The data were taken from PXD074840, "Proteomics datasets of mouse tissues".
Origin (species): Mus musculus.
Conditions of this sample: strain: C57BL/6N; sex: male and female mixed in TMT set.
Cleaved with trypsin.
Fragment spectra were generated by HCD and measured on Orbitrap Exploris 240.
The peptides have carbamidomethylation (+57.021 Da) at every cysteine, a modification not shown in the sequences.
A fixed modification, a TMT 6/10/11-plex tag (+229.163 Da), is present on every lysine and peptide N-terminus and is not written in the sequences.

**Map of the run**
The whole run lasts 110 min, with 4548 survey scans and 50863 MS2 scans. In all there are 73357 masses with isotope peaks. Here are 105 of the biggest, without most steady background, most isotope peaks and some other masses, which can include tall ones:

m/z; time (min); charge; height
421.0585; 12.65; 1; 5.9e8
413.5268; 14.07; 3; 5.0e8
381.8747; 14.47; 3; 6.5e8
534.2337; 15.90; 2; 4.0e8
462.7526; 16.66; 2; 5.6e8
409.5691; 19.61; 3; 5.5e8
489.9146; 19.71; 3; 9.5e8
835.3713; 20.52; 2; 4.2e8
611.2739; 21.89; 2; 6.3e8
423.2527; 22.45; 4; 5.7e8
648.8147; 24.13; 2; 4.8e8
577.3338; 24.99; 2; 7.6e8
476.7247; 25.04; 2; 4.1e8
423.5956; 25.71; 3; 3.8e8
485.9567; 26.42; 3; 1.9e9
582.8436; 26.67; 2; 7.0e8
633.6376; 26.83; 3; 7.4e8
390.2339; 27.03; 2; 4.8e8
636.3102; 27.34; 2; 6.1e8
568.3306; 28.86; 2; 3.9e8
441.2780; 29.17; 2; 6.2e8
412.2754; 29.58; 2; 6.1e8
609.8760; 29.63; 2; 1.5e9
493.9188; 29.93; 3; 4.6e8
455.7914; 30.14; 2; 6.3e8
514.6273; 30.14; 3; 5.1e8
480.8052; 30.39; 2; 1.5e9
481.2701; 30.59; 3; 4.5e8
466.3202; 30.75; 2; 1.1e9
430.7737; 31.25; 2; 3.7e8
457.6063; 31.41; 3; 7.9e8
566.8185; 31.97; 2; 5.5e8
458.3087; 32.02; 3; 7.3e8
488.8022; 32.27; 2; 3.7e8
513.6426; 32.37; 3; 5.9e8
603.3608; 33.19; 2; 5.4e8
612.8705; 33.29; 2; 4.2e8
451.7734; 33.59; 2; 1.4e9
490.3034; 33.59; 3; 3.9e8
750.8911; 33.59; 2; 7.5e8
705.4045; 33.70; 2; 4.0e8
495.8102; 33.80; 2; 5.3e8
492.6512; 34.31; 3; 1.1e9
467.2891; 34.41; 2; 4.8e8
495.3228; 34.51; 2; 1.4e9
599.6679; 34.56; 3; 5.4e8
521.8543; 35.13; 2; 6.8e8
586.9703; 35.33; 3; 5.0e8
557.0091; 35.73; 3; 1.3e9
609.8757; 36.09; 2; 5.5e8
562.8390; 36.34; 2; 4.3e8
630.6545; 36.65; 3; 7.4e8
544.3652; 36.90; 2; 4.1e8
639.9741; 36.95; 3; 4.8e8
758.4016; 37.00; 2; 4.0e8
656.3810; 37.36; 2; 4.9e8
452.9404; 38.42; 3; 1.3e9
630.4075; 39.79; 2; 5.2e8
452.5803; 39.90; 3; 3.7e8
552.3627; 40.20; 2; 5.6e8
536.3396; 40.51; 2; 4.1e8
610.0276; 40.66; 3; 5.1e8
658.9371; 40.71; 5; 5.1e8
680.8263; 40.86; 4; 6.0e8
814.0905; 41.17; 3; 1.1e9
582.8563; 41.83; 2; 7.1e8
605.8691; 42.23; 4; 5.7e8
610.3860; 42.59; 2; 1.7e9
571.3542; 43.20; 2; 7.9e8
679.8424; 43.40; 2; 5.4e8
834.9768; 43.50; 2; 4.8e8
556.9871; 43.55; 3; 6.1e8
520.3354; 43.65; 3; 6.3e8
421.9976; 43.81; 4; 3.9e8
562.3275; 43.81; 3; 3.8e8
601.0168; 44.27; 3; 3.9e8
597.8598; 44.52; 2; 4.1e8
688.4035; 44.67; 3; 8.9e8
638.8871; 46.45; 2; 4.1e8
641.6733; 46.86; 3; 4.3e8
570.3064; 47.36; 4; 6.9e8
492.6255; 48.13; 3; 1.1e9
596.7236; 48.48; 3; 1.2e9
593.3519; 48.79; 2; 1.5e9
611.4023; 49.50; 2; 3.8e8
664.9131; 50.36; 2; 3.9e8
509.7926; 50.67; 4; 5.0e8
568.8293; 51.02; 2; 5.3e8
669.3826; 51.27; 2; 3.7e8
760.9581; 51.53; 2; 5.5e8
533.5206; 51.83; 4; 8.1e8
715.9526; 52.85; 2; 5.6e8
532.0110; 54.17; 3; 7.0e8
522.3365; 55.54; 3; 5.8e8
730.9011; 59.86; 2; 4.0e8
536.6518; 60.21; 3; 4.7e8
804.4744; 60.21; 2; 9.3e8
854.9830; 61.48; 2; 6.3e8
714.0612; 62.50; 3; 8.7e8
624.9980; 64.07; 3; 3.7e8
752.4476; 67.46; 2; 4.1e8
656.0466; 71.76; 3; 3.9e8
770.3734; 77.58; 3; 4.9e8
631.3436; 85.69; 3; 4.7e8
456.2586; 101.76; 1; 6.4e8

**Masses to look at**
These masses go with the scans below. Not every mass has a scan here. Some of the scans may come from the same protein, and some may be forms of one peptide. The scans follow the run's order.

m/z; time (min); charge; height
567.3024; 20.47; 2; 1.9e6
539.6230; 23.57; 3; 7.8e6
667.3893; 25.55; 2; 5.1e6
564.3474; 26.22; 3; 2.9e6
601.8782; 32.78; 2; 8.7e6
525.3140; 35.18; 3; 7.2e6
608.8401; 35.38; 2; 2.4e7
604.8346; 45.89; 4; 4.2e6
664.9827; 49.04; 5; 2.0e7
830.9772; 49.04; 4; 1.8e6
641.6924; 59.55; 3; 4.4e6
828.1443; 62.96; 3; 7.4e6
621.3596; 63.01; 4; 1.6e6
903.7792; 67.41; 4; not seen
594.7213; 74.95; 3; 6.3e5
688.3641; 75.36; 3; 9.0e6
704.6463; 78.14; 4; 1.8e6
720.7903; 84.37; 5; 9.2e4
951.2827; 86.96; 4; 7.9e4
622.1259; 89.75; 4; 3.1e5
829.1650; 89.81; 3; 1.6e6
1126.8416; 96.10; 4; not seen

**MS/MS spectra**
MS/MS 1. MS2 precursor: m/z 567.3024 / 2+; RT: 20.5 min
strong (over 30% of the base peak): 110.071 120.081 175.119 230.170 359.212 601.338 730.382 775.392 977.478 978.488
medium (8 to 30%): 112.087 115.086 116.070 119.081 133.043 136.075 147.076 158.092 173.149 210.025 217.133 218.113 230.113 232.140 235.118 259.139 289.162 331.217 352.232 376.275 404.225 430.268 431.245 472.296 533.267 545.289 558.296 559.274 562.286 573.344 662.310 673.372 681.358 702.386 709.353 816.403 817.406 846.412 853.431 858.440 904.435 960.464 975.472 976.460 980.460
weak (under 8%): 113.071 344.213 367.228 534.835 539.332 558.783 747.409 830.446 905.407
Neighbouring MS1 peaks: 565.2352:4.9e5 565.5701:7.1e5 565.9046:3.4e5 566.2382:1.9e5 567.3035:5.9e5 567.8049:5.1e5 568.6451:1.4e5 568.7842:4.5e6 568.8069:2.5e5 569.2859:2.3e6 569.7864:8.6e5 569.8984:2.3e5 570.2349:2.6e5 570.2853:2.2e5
Top hit: ELEEQTR (secure)
Protein: Moesin (Msn, P26041) (or a close relative)
Assignments: 112.087 (R-NH3 immonium); 158.092 (y1-NH3); 175.119 (y1); 230.170 (tag ion); 259.139 (y2-NH3); 331.217 (a1); 359.212 (b1); 404.225 (y3); 472.296 (b2); 533.267 (y4); 558.296 (precursor-H2O(2+)); 573.344 (a3); 601.338 (b3); 662.310 (y5); 702.386 (a4); 730.382 (b4); 775.392 (y6); 830.446 (a5); 858.440 (b5)

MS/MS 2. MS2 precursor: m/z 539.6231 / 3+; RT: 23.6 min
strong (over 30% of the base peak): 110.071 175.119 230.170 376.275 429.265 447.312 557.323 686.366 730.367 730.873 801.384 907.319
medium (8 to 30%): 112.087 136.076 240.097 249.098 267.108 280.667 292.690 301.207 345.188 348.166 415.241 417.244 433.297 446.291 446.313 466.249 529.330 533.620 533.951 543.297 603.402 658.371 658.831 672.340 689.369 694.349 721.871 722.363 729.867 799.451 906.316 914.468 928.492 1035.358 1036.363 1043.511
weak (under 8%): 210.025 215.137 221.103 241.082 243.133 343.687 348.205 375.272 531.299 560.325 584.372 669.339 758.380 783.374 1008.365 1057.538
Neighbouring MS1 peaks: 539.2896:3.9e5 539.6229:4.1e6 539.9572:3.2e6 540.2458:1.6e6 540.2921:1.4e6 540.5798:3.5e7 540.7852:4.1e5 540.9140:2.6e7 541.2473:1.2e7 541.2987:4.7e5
Top hit: AQQELEEQTRR (secure)
Protein: Moesin (Msn, P26041)
Assignments: 112.087 (R-NH3 immonium); 175.119 (y1); 215.137 (EL-CO internal); 230.170 (tag ion); 243.133 (EL internal); 280.667 (y4(2+)); 301.207 (b1); 345.188 (y5(2+)); 415.241 (y3-NH3); 429.265 (b2); 466.249 (y7(2+)); 529.330 (a3); 533.620 (precursor-H2O(3+)); 533.951 (precursor-NH3(3+)); 543.297 (y4-NH3); 557.323 (b3); 560.325 (y4); 658.371 (a4); 658.831 (y10(2+)); 669.339 (b4-NH3); 672.340 (y5-NH3); 686.366 (b4); 689.369 (y5); 721.871 (b10(2+)); 799.451 (b5); 801.384 (y6-NH3); 914.468 (y7-NH3); 928.492 (b6); 1043.511 (y8-NH3); 1057.538 (b7)

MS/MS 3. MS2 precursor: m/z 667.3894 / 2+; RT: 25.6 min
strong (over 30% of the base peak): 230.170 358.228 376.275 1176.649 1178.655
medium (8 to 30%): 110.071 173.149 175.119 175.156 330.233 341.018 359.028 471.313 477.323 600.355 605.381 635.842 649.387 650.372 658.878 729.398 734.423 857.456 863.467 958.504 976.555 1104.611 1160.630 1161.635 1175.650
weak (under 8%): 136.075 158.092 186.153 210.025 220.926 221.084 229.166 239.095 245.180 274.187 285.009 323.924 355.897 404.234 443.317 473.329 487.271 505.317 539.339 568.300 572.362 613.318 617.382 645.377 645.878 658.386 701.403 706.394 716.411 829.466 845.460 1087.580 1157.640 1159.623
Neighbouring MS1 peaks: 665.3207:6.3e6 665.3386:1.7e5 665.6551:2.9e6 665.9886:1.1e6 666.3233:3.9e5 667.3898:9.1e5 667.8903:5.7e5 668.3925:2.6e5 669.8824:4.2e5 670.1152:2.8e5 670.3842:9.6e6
Top hit: QIEEQTK (secure)
Protein: Moesin (Msn, P26041) (or a close relative)
Assignments: 230.170 (tag ion); 330.233 (a1); 358.228 (b1); 376.275 (y1); 443.317 (a2); 471.313 (b2); 477.323 (y2); 572.362 (a3); 600.355 (b3); 605.381 (y3); 658.386 (precursor-H2O(2+)); 658.878 (precursor-NH3(2+)); 701.403 (a4); 716.411 (y4-H2O); 729.398 (b4); 734.423 (y4); 829.466 (a5); 845.460 (y5-H2O); 857.456 (b5); 863.467 (y5); 958.504 (b6); 976.555 (y6)

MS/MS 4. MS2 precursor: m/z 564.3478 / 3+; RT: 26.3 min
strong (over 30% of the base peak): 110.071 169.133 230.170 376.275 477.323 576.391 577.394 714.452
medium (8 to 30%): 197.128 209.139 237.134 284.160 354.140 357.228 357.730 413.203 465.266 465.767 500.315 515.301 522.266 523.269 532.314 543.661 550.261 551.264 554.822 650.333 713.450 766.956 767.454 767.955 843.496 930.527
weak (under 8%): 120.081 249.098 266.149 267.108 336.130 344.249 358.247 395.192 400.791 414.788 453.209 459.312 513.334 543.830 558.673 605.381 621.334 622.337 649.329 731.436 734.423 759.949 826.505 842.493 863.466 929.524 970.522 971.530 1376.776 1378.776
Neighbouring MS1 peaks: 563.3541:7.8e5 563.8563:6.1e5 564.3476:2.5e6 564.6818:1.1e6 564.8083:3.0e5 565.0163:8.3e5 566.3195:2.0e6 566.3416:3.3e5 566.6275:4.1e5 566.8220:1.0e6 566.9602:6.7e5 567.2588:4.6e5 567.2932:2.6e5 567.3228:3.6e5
Against scan 3, the neutral mass is about 357.26 Da heavier. The peaks in common include scan 3's y1, y2, y3, y4 and y5.
Top hit: KQIEEQTK (secure)
Protein: Moesin (Msn, P26041)
Assignments: 230.170 (tag ion); 358.247 (b2(2+)); 376.275 (y1); 414.788 (b3(2+)); 459.312 (y2-H2O); 477.323 (y2); 543.830 (b5(2+)); 558.673 (precursor-NH3(3+)); 605.381 (y3); 734.423 (y4); 863.466 (y5)

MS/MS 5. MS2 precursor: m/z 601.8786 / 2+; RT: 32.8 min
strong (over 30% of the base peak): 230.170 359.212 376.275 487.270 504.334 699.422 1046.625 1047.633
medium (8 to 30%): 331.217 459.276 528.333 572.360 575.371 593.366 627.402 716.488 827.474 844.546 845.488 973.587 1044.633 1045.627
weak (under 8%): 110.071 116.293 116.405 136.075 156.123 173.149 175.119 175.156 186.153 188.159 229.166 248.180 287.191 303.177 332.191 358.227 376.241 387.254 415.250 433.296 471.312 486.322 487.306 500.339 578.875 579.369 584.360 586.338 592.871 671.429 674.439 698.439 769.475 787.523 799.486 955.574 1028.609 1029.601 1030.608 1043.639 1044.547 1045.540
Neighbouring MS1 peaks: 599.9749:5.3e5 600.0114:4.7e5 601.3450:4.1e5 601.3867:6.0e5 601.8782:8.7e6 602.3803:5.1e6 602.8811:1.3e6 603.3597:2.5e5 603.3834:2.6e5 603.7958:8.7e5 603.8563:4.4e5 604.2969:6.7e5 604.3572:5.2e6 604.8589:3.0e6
Top hit: EINLAGK (probable)
Protein: CST complex subunit CTC1 (Ctc1, Q5SUQ9)
Assignments: 230.170 (tag ion); 331.217 (a1); 359.212 (b1); 376.275 (y1); 433.296 (y2); 486.322 (y3-H2O); 487.306 (y3-NH3); 504.334 (y3); 586.338 (b3); 592.871 (precursor-H2O(2+)); 593.366 (precursor-NH3(2+)); 671.429 (a4); 699.422 (b4); 799.486 (a6); 827.474 (b6); 844.546 (y6)

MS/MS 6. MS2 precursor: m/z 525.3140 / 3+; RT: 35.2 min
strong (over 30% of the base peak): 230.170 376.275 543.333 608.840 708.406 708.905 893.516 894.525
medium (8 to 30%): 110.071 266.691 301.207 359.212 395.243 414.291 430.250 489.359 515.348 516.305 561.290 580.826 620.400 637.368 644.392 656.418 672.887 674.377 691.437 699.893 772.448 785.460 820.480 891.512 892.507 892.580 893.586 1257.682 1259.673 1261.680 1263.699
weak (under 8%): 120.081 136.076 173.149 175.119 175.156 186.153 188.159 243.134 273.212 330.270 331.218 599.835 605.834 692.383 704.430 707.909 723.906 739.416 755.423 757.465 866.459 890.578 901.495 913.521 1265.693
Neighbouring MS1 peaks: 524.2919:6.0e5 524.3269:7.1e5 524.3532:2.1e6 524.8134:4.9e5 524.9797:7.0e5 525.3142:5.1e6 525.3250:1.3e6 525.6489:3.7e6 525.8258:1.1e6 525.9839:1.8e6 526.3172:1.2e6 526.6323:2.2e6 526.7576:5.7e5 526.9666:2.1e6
Top hit: ALELEQERK (secure)
Protein: Moesin (Msn, P26041)
Assignments: 230.170 (tag ion); 266.691 (y2(2+)); 273.212 (a1); 301.207 (b1); 376.275 (y1); 395.243 (y4(2+)); 414.291 (b2); 516.305 (y6(2+)); 543.333 (b3); 580.826 (y7(2+)); 599.835 (b8(2+)); 637.368 (y8(2+)); 644.392 (y3-NH3); 656.418 (b4); 757.465 (a5); 772.448 (y4-NH3); 785.460 (b5); 901.495 (y5-NH3); 913.521 (b6)

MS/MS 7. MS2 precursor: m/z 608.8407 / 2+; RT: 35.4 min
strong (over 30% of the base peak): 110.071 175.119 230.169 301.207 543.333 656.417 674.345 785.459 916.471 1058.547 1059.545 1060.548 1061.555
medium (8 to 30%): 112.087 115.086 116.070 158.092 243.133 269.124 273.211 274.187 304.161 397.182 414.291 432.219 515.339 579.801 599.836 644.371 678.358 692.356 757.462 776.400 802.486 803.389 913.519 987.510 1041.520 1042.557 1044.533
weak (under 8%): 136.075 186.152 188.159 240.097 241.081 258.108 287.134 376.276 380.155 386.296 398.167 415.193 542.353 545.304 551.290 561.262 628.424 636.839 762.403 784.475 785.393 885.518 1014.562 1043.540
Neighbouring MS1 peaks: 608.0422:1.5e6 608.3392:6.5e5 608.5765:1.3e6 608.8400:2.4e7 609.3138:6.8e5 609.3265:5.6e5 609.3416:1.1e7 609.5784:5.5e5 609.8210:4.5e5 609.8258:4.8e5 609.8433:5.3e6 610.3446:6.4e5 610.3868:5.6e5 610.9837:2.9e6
Against scan 6, the neutral mass is about 357.25 Da lighter. The peaks in common include scan 6's b1, b2, b3, b4, b5 and b6.
Top hit: ALELEQER (secure)
Protein: Moesin (Msn, P26041) (or a close relative)
Assignments: 112.087 (R-NH3 immonium); 158.092 (y1-NH3); 175.119 (y1); 230.169 (tag ion); 240.097 (EQ-H2O internal); 243.133 (LE internal); 258.108 (EQ internal); 273.211 (a1); 287.134 (y2-NH3); 301.207 (b1); 304.161 (y2); 386.296 (a2); 414.291 (b2); 415.193 (y3-NH3); 432.219 (y3); 515.339 (a3); 543.333 (b3); 561.262 (y4); 599.836 (precursor-H2O(2+)); 628.424 (a4); 656.417 (b4); 674.345 (y5); 757.462 (a5); 785.459 (b5); 803.389 (y6); 885.518 (a6); 913.519 (b6); 916.471 (y7); 1014.562 (a7); 1042.557 (b7)

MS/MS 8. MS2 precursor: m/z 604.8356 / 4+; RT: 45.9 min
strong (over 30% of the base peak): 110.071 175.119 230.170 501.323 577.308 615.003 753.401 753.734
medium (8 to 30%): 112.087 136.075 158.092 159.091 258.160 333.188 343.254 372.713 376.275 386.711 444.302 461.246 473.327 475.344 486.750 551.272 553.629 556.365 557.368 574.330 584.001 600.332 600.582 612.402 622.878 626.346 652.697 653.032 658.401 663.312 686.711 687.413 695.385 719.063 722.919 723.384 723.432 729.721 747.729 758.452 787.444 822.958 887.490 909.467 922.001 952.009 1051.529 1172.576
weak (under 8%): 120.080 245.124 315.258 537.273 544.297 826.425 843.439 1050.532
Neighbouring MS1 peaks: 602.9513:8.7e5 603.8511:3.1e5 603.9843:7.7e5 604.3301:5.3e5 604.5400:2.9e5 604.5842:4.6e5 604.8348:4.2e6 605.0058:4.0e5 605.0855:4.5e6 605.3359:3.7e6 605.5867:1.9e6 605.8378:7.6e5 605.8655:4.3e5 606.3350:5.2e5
Top hit: ERQEAEEAKEALLQASR (secure)
Protein: Moesin (Msn, P26041)
Assignments: 112.087 (R-NH3 immonium); 158.092 (y1-NH3); 175.119 (y1); 230.170 (tag ion); 245.124 (y2-NH3); 258.160 (b2(2+)); 333.188 (y3); 386.711 (b4(2+)); 461.246 (y4); 486.750 (b6(2+)); 551.272 (b7(2+)); 553.629 (b10(3+)); 574.330 (y5); 577.308 (b11(3+)); 600.332 (precursor-H2O(4+)); 600.582 (precursor-NH3(4+)); 615.003 (b12(3+)); 622.878 (y9(2+)); 626.346 (b3-NH3); 652.697 (b13(3+)); 653.032 (b13(3+) 13C); 658.401 (y10(2+)); 686.711 (y16(3+)); 687.413 (y6); 695.385 (b14(3+)); 719.063 (b15(3+)); 722.919 (y11(2+)); 758.452 (y7); 787.444 (y12(2+)); 822.958 (y13(2+)); 826.425 (b5-NH3); 887.490 (y8); 922.001 (b12(2+)); 1172.576 (b8)

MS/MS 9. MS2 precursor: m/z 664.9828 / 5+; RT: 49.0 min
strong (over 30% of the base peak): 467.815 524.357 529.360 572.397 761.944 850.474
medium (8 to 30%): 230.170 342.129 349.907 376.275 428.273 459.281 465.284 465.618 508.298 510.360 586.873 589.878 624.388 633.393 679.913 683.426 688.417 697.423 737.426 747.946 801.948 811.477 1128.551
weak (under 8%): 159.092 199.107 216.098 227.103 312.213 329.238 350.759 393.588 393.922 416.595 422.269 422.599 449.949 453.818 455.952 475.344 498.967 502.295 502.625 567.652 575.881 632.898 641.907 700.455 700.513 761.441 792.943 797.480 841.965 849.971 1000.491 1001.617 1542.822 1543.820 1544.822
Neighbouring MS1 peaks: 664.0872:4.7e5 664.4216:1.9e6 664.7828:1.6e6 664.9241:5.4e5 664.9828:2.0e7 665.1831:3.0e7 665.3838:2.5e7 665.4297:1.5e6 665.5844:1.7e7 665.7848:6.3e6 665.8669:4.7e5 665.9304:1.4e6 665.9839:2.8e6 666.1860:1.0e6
Top hit: IKPHLMSQEVPEDWDKQPVK (secure)
Protein: Protein disulfide-isomerase (P4hb, P09103)
Assignments: 159.092 (W immonium); 199.107 (PE-CO internal); 216.098 (SQ internal); 227.103 (PE internal); 230.170 (tag ion); 312.213 (b4(3+)); 342.129 (PED internal); 349.907 (b5(3+)); 350.759 (b2(2+)); 376.275 (y1); 393.588 (b6(3+)); 393.922 (b6(3+) 13C); 422.599 (b7(3+)); 465.284 (b8(3+)); 465.618 (b8(3+) 13C); 467.815 (b4(2+)); 475.344 (y2); 508.298 (b9(3+)); 524.357 (b5(2+)); 529.360 (y5(2+)); 572.397 (y3); 586.873 (y6(2+)); 589.878 (b6(2+)); 624.388 (b7-H2O(2+)); 633.393 (b7(2+)); 679.913 (y7(2+)); 683.426 (y4-NH3); 688.417 (b8-H2O(2+)); 697.423 (b8(2+)); 700.455 (y4); 700.513 (b2); 737.426 (y8(2+)); 761.944 (b9(2+)); 792.943 (y9-H2O(2+)); 801.948 (y9(2+)); 811.477 (b10(2+)); 841.965 (y10-NH3(2+)); 850.474 (y10(2+)); 1000.491 (PEDWDK internal)

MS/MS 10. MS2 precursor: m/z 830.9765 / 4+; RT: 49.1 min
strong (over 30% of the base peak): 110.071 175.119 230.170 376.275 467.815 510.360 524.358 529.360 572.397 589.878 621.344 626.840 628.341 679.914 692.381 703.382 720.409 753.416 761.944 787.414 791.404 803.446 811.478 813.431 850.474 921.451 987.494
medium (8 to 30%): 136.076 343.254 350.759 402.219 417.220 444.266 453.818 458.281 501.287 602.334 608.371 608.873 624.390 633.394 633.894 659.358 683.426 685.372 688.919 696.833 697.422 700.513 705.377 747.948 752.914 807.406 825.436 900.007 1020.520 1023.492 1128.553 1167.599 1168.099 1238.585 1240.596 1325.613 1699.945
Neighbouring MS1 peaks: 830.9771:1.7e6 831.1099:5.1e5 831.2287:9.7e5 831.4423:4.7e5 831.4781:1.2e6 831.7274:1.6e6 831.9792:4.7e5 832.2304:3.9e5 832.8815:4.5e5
Same neutral mass as scan 9, at another charge and at about the same time. The peaks in common include scan 9's b8(2+), b9(2+), b10(2+), y1, y3, y5(2+), y7(2+) and y10(2+).
Top hit: IKPHLMSQEVPEDWDKQPVK (secure)
Protein: Protein disulfide-isomerase (P4hb, P09103)
Assignments: 110.071 (H immonium); 230.170 (tag ion); 343.254 (b1); 350.759 (b2(2+)); 376.275 (y1); 467.815 (b4(2+)); 524.358 (b5(2+)); 529.360 (y5(2+)); 572.397 (y3); 589.878 (b6(2+)); 624.390 (b7-H2O(2+)); 633.394 (b7(2+)); 633.894 (b7(2+) 13C); 679.914 (y7(2+)); 683.426 (y4-NH3); 697.422 (b8(2+)); 700.513 (b2); 761.944 (b9(2+)); 811.478 (b10(2+)); 850.474 (y10(2+)); 900.007 (y11(2+)); 1699.945 (y10)

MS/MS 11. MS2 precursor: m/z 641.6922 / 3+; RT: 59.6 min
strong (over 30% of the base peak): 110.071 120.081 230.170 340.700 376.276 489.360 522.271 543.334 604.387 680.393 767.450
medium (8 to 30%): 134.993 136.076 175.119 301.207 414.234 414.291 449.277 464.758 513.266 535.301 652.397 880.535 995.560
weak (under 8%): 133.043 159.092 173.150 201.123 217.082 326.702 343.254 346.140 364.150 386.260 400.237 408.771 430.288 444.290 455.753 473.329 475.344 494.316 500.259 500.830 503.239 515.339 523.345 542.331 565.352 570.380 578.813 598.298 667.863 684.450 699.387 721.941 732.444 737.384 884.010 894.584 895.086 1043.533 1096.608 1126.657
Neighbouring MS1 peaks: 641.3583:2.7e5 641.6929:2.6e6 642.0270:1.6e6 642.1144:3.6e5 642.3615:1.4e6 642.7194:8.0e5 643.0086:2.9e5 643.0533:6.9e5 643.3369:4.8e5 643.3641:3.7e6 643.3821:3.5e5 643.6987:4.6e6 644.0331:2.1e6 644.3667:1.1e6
Top hit: ALEHFTDLYDIK (secure)
Protein: Clathrin heavy chain 1 (Cltc, Q68FD5)
Assignments: 110.071 (H immonium); 120.081 (F immonium); 136.076 (Y immonium); 217.082 (TD internal); 230.170 (tag ion); 301.207 (b1); 340.700 (b4(2+)); 346.140 (FTD-H2O internal); 364.150 (FTD internal); 376.276 (y1); 414.234 (b5(2+)); 414.291 (b2); 455.753 (b6-H2O(2+)); 464.758 (b6(2+)); 489.360 (y2); 513.266 (b7-H2O(2+)); 515.339 (a3); 522.271 (b7(2+)); 543.334 (b3); 578.813 (b8(2+)); 604.387 (y3); 652.397 (a4); 680.393 (b4); 767.450 (y4); 880.535 (y5); 995.560 (y6); 1043.533 (b7); 1096.608 (y7)

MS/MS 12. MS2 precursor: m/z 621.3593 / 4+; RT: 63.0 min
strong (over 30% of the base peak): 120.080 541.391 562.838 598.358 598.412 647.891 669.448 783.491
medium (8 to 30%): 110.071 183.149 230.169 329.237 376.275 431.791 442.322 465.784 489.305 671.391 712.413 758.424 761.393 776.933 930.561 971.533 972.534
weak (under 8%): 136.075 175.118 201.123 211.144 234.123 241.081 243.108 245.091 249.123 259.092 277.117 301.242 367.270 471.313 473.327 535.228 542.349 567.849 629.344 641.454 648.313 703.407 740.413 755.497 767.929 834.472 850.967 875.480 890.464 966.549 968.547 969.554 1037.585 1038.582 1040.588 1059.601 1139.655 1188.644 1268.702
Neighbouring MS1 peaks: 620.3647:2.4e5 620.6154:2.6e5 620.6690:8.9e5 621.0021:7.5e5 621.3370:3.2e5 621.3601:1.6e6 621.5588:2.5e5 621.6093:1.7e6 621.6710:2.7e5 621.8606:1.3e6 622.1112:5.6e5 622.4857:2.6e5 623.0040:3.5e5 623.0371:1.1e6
Top hit: VLVGANFEEVAFDEKK (secure)
Protein: Protein disulfide-isomerase (P4hb, P09103)
Assignments: 120.080 (F immonium); 230.169 (tag ion); 241.081 (EE-H2O internal); 243.108 (GAN internal); 249.123 (FE-CO internal); 259.092 (EE internal); 277.117 (FE internal); 301.242 (a1); 329.237 (b1); 367.270 (y2(2+)); 376.275 (y1); 431.791 (y3(2+)); 442.322 (b2); 489.305 (y4(2+)); 541.391 (b3); 562.838 (y5(2+)); 598.358 (y6(2+)); 598.412 (b4); 641.454 (a5); 647.891 (y7(2+)); 669.448 (b5); 703.407 (y8-H2O(2+)); 712.413 (y8(2+)); 755.497 (a6); 767.929 (y9-H2O(2+)); 776.933 (y9(2+)); 783.491 (b6); 930.561 (b7); 1059.601 (b8); 1188.644 (b9)

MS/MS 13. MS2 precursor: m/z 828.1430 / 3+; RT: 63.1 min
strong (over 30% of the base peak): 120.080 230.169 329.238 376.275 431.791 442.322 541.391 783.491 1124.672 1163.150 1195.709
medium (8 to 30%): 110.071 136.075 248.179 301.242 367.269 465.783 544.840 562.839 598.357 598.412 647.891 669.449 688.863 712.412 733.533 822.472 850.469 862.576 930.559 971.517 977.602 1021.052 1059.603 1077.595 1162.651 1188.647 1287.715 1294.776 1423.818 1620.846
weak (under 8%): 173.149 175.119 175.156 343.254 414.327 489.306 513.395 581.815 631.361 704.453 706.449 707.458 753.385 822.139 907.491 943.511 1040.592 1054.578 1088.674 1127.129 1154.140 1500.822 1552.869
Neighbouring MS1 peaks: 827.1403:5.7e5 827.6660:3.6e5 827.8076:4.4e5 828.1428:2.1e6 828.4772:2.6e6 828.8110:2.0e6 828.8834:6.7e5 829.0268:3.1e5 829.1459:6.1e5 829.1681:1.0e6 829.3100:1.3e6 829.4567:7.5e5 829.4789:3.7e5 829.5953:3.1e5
The same neutral mass as scan 12, in a different charge state and at about the same time. Shared peaks include that scan's y1, y2(2+), y3(2+), y4(2+), y5(2+), y6(2+), y7(2+) and y8(2+).
Top hit: VLVGANFEEVAFDEKK (secure)
Protein: Protein disulfide-isomerase (P4hb, P09103)
Assignments: 120.080 (F immonium); 230.169 (tag ion); 301.242 (a1); 329.238 (b1); 367.269 (y2(2+)); 376.275 (y1); 414.327 (a2); 431.791 (y3(2+)); 442.322 (b2); 489.306 (y4(2+)); 513.395 (a3); 541.391 (b3); 562.839 (y5(2+)); 598.357 (y6(2+)); 598.412 (b4); 647.891 (y7(2+)); 669.449 (b5); 712.412 (y8(2+)); 733.533 (y2); 783.491 (b6); 822.139 (precursor-H2O(3+)); 822.472 (precursor-NH3(3+)); 850.469 (y10(2+)); 862.576 (y3); 907.491 (y11(2+)); 930.559 (b7); 971.517 (y13(2+)); 977.602 (y4); 1021.052 (y14(2+)); 1059.603 (b8); 1077.595 (y15(2+)); 1124.672 (y5); 1188.647 (b9); 1195.709 (y6); 1287.715 (b10); 1294.776 (y7); 1423.818 (y8); 1552.869 (y9); 1620.846 (b13)

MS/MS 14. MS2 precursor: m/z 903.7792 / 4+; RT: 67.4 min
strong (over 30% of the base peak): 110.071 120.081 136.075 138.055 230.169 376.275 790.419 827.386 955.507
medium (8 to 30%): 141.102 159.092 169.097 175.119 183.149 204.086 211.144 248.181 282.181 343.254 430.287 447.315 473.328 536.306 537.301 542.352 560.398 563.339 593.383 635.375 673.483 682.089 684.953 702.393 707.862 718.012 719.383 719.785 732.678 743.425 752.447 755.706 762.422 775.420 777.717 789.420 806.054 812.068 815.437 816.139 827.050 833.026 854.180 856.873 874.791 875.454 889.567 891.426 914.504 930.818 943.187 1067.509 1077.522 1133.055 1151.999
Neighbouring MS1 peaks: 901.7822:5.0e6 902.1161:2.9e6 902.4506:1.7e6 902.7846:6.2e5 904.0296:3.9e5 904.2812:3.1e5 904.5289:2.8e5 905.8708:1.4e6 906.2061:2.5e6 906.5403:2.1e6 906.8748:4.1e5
Top hit: QLAPIWDKLGETYKDHENIIIAK (probable)
Protein: Protein disulfide-isomerase (P4hb, P09103)
Assignments: 110.071 (H immonium); 136.075 (Y immonium); 159.092 (W immonium); 230.169 (tag ion); 376.275 (y1); 430.287 (y2-NH3); 447.315 (y2); 542.352 (b3); 560.398 (y3); 673.483 (y4); 816.139 (b15(3+))

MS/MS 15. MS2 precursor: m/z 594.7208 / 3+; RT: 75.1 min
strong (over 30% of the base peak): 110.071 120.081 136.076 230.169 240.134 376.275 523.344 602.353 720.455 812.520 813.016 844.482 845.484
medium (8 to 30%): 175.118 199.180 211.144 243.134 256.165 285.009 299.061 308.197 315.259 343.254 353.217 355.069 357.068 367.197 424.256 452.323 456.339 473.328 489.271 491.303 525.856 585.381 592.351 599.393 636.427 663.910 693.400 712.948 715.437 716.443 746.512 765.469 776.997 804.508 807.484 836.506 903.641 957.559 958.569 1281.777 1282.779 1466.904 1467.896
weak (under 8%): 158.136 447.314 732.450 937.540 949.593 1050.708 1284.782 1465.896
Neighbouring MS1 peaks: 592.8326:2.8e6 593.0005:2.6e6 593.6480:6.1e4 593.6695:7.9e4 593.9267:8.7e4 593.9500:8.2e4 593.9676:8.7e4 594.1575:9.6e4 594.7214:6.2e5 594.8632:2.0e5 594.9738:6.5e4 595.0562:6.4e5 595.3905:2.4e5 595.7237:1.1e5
Top hit: ILEFFGLKK (secure)
Protein: Protein disulfide-isomerase (P4hb, P09103)
Assignments: 120.081 (F immonium); 230.169 (tag ion); 315.259 (a1); 343.254 (b1); 376.275 (y1); 452.323 (y4(2+)); 456.339 (b2); 525.856 (y5(2+)); 585.381 (b3); 599.393 (y6(2+)); 663.910 (y7(2+)); 720.455 (y8(2+)); 732.450 (b4); 903.641 (y4); 1050.708 (y5)

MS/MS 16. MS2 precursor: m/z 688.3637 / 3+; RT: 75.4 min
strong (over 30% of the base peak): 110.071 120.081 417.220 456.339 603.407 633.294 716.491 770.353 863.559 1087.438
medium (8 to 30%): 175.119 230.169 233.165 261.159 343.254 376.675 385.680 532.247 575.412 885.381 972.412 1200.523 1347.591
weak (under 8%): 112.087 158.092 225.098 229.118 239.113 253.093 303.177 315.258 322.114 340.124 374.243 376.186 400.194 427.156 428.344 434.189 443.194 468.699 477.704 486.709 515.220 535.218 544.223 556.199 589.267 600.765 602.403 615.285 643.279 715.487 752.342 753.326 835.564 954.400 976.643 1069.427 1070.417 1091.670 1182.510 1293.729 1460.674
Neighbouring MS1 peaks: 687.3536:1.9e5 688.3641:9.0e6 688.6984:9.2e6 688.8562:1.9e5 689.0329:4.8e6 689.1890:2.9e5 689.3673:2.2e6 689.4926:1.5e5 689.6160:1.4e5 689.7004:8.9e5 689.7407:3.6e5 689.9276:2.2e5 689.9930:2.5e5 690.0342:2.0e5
Top hit: ILFIFIDSDHTDNQR (secure)
Protein: Protein disulfide-isomerase (P4hb, P09103)
Assignments: 110.071 (H immonium); 112.087 (R-NH3 immonium); 120.081 (F immonium); 158.092 (y1-NH3); 175.119 (y1); 225.098 (DH-CO internal); 229.118 (ID internal); 230.169 (tag ion); 233.165 (LF-CO internal); 239.113 (HT internal); 253.093 (DH internal); 261.159 (LF internal); 303.177 (y2); 315.258 (a1); 322.114 (SDH-H2O internal); 340.124 (SDH internal); 343.254 (b1); 374.243 (LFI internal); 376.186 (FID internal); 376.675 (y6-H2O(2+)); 385.680 (y6(2+)); 400.194 (y3-NH3); 417.220 (y3); 428.344 (a2); 434.189 (y7-H2O(2+)); 443.194 (y7(2+)); 456.339 (b2); 477.704 (y8-H2O(2+)); 486.709 (y8(2+)); 515.220 (y4-NH3); 532.247 (y4); 535.218 (y9-H2O(2+)); 544.223 (y9(2+)); 575.412 (a3); 600.765 (y10(2+)); 603.407 (b3); 615.285 (y5-H2O); 633.294 (y5); 716.491 (b4); 752.342 (y6-H2O); 753.326 (y6-NH3); 770.353 (y6); 835.564 (a5); 863.559 (b5); 885.381 (y7); 954.400 (y8-H2O); 972.412 (y8); 976.643 (b6); 1069.427 (y9-H2O); 1070.417 (y9-NH3); 1087.438 (y9); 1091.670 (b7); 1182.510 (y10-H2O); 1200.523 (y10); 1293.729 (b9); 1347.591 (y11); 1460.674 (y12)

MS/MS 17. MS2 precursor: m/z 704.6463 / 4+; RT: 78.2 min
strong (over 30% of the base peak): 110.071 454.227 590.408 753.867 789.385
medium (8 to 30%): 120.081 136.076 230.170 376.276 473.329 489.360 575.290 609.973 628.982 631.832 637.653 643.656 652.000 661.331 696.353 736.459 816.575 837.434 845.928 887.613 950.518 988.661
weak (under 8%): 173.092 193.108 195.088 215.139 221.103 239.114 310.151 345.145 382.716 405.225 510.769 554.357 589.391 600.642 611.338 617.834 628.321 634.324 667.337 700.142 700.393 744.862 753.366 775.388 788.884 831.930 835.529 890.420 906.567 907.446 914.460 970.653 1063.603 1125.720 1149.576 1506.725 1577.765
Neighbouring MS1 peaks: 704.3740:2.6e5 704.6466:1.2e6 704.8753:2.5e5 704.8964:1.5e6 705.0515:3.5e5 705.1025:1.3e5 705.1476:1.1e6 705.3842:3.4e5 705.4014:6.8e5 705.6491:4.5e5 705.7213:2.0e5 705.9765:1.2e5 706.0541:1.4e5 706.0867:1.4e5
Top hit: RYNEDLELEDAIHTAILTLK (secure)
Protein: Proteasome subunit alpha type-2 (Psma2, P49722)
Assignments: 110.071 (H immonium); 136.076 (Y immonium); 173.092 (TA internal); 215.139 (LT internal); 221.103 (HT-H2O internal); 230.170 (tag ion); 239.114 (HT internal); 310.151 (HTA internal); 376.276 (y1); 454.227 (b5(2+)); 489.360 (y2); 510.769 (b6(2+)); 554.357 (y8-H2O(2+)); 575.290 (b7(2+)); 590.408 (y3); 609.973 (b13(3+)); 631.832 (b8(2+)); 643.656 (b14(3+)); 667.337 (b15(3+)); 696.353 (b9(2+)); 700.142 (precursor-H2O(4+)); 700.393 (precursor-NH3(4+)); 744.862 (b10-H2O(2+)); 753.867 (b10(2+)); 775.388 (b4-NH3); 789.385 (b11(2+)); 816.575 (y5); 845.928 (b12(2+)); 887.613 (y6); 890.420 (b5-NH3); 907.446 (b5); 914.460 (b13(2+)); 970.653 (y7-H2O); 988.661 (y7); 1125.720 (y8); 1149.576 (b7); 1506.725 (b10); 1577.765 (b11)

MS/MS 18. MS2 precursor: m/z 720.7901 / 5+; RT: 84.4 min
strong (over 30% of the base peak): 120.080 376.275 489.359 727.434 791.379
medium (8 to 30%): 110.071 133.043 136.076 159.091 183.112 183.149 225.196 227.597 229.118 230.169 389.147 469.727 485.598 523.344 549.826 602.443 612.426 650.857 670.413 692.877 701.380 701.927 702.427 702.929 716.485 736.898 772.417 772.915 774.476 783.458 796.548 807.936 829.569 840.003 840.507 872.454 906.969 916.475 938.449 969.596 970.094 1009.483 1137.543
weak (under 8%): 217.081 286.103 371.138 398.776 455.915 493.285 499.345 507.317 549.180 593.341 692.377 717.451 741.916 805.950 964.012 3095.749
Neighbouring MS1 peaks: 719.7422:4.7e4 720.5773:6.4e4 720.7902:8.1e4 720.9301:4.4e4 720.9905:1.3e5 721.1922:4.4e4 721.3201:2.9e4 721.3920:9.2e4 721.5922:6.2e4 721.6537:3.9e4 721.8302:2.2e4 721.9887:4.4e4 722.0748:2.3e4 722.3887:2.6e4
Top hit: RTGPAATTLSDTAAAESLVDSSEVTVIGFFK (secure)
Protein: Protein disulfide-isomerase (P4hb, P09103)
Assignments: 120.080 (F immonium); 217.081 (DT internal); 229.118 (EV internal); 230.169 (tag ion); 376.275 (y1); 493.285 (b8(2+)); 523.344 (y2); 549.826 (b9(2+)); 593.341 (b10(2+)); 650.857 (b11(2+)); 670.413 (y3); 692.377 (b12-H2O(2+)); 692.877 (b12-H2O(2+) 13C); 701.380 (b12(2+)); 727.434 (y4); 736.898 (b13(2+)); 772.417 (b14(2+)); 772.915 (b14(2+) 13C); 807.936 (b15(2+)); 872.454 (b16(2+)); 906.969 (b17-H2O(2+))

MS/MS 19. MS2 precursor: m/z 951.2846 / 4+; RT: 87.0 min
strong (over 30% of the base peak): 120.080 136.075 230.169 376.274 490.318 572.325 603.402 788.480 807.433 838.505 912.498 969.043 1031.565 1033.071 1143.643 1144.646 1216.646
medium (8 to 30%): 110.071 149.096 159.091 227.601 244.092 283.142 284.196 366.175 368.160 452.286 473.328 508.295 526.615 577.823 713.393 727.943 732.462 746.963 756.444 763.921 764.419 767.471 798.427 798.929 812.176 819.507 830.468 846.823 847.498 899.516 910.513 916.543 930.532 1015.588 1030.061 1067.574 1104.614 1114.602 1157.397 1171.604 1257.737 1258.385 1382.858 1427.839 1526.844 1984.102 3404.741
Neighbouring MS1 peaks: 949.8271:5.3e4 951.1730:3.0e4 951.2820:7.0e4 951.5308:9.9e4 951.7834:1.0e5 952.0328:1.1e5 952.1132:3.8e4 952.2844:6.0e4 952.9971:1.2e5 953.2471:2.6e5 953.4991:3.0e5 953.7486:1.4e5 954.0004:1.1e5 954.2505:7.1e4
Top hit: RFQSVPAQPGQTSPLLQYFGILLDQGQLNK (secure)
Protein: Clathrin heavy chain 1 (Cltc, Q68FD5)
Assignments: 120.080 (F immonium); 136.075 (Y immonium); 230.169 (tag ion); 244.092 (DQ internal); 284.196 (GIL internal); 368.160 (YFG internal); 376.274 (y1); 452.286 (PLLQ internal); 490.318 (y2); 508.295 (b7(2+)); 572.325 (b8(2+)); 603.402 (y3); 713.393 (b11(2+)); 763.921 (b12(2+)); 764.419 (b12(2+) 13C); 788.480 (y5); 798.427 (b13-H2O(2+)); 798.929 (b13-H2O(2+) 13C); 807.433 (b13(2+)); 819.507 (a5); 830.468 (b5-NH3); 847.498 (b5); 899.516 (y6-NH3); 912.498 (b15(2+)); 916.543 (y6); 969.043 (b16(2+)); 1015.588 (b7); 1031.565 (y7); 1033.071 (b17(2+)); 1114.602 (b18(2+)); 1143.643 (b8); 1144.646 (y8); 1216.646 (b20(2+)); 1257.737 (y9); 1427.839 (y11)

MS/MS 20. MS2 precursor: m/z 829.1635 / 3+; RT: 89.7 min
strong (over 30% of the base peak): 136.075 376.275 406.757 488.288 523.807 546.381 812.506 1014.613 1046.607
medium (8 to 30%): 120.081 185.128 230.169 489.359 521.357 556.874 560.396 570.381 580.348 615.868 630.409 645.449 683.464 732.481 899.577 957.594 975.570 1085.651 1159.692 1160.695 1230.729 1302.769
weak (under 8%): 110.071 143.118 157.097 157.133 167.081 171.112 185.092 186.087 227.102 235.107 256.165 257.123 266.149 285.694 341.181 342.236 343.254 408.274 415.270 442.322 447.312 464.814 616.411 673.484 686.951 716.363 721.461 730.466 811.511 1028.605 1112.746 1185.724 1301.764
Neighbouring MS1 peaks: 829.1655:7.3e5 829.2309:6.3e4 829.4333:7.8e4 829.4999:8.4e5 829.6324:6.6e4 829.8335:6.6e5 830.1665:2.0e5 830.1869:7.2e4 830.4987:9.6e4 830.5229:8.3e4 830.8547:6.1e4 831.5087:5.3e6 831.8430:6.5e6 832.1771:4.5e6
Top hit: LVQIEYALAAVAGGAPSVGIK (secure)
Protein: Proteasome subunit alpha type-2 (Psma2, P49722)
Assignments: 136.075 (Y immonium); 143.118 (AV-CO internal); 157.097 (VG internal); 157.133 (AL-CO internal); 167.081 (PS-H2O internal); 171.112 (AV internal); 185.092 (PS internal); 185.128 (AL internal); 186.087 (AGG internal); 230.169 (tag ion); 235.107 (YA internal); 256.165 (ALA internal); 257.123 (AGGA internal); 341.181 (PSVG internal); 343.254 (b1); 376.275 (y1); 406.757 (y6-NH3(2+)); 415.270 (y6(2+)); 442.322 (b2); 489.359 (y2); 546.381 (y3); 570.381 (b3); 645.449 (y4); 683.464 (b4); 732.481 (y5); 812.506 (b5); 957.594 (y8); 975.570 (b6); 1014.613 (y9); 1028.605 (b7-H2O); 1046.607 (b7); 1085.651 (y10); 1159.692 (b8); 1160.695 (b8 13C); 1230.729 (b9); 1301.764 (b10); 1302.769 (b10 13C)

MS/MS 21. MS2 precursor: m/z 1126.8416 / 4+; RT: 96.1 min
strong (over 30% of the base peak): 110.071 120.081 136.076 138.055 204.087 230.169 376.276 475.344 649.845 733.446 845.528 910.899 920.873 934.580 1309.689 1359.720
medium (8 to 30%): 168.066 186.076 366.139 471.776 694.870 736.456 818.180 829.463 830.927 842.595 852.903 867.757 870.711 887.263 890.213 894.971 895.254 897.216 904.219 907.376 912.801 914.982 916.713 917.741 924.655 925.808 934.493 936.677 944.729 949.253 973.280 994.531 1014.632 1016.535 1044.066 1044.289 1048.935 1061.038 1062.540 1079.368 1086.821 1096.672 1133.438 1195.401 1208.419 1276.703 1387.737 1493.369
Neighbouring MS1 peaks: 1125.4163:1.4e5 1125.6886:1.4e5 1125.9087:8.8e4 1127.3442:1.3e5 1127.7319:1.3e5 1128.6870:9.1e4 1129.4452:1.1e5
Top hit: TGPAATTLSDTAAAESLVDSSEVTVIGFFKDVESDSAK (uncertain)
Protein: Protein disulfide-isomerase (P4hb, P09103), if the peptide is right
Assignments: 120.081 (F immonium); 230.169 (tag ion); 376.276 (y1); 829.463 (b7); 1044.289 (y37(4+)); 1309.689 (y20(2+)); 1387.737 (b13)

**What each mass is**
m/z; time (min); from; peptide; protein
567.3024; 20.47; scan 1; ELEEQTR; Msn (or a close relative)
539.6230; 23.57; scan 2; AQQELEEQTRR; Msn
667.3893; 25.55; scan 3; QIEEQTK; Msn (or a close relative)
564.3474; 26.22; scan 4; KQIEEQTK; Msn
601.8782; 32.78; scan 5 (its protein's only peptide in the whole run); EINLAGK; Ctc1 (rests on one peptide)
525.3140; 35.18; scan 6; ALELEQERK; Msn
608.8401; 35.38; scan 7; ALELEQER; Msn (or a close relative)
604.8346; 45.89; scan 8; ERQEAEEAKEALLQASR; Msn
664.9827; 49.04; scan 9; IKPHLMSQEVPEDWDKQPVK; P4hb
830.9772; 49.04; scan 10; IKPHLMSQEVPEDWDKQPVK; P4hb
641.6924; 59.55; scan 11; ALEHFTDLYDIK; Cltc
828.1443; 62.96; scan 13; VLVGANFEEVAFDEKK; P4hb
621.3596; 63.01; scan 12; VLVGANFEEVAFDEKK; P4hb
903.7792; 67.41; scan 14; QLAPIWDKLGETYKDHENIIIAK; P4hb
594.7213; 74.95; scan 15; ILEFFGLKK; P4hb
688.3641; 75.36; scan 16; ILFIFIDSDHTDNQR; P4hb
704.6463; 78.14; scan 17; RYNEDLELEDAIHTAILTLK; Psma2
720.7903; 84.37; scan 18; RTGPAATTLSDTAAAESLVDSSEVTVIGFFK; P4hb
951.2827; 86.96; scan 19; RFQSVPAQPGQTSPLLQYFGILLDQGQLNK; Cltc
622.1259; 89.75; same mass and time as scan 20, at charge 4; LVQIEYALAAVAGGAPSVGIK; Psma2
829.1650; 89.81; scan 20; LVQIEYALAAVAGGAPSVGIK; Psma2
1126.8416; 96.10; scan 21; TGPAATTLSDTAAAESLVDSSEVTVIGFFKDVESDSAK (uncertain); P4hb, if the peptide is right

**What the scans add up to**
- Scans 1, 2, 3, 4, 6, 7 and 8: 7 peptides of Moesin (Msn, P26041). These scans cover residues 352-359, 361-380 and 392-408 of its 577 residues. 3 of the peptides could also come from a close relative.
- Scans 9, 10, 12, 13, 14, 15, 16 and 18: 6 peptides of Protein disulfide-isomerase (P4hb, P09103). These scans cover residues 134-164, 288-311, 353-388 and 404-426 of its 509 residues. Scan 21 may belong here too.
- Scans 11 and 19: 2 peptides of Clathrin heavy chain 1 (Cltc, Q68FD5). These scans cover residues 400-429 and 626-637 of its 1675 residues.
- Scans 17 and 20: 2 peptides of Proteasome subunit alpha type-2 (Psma2, P49722). These scans cover residues 19-39 and 177-196 of its 234 residues.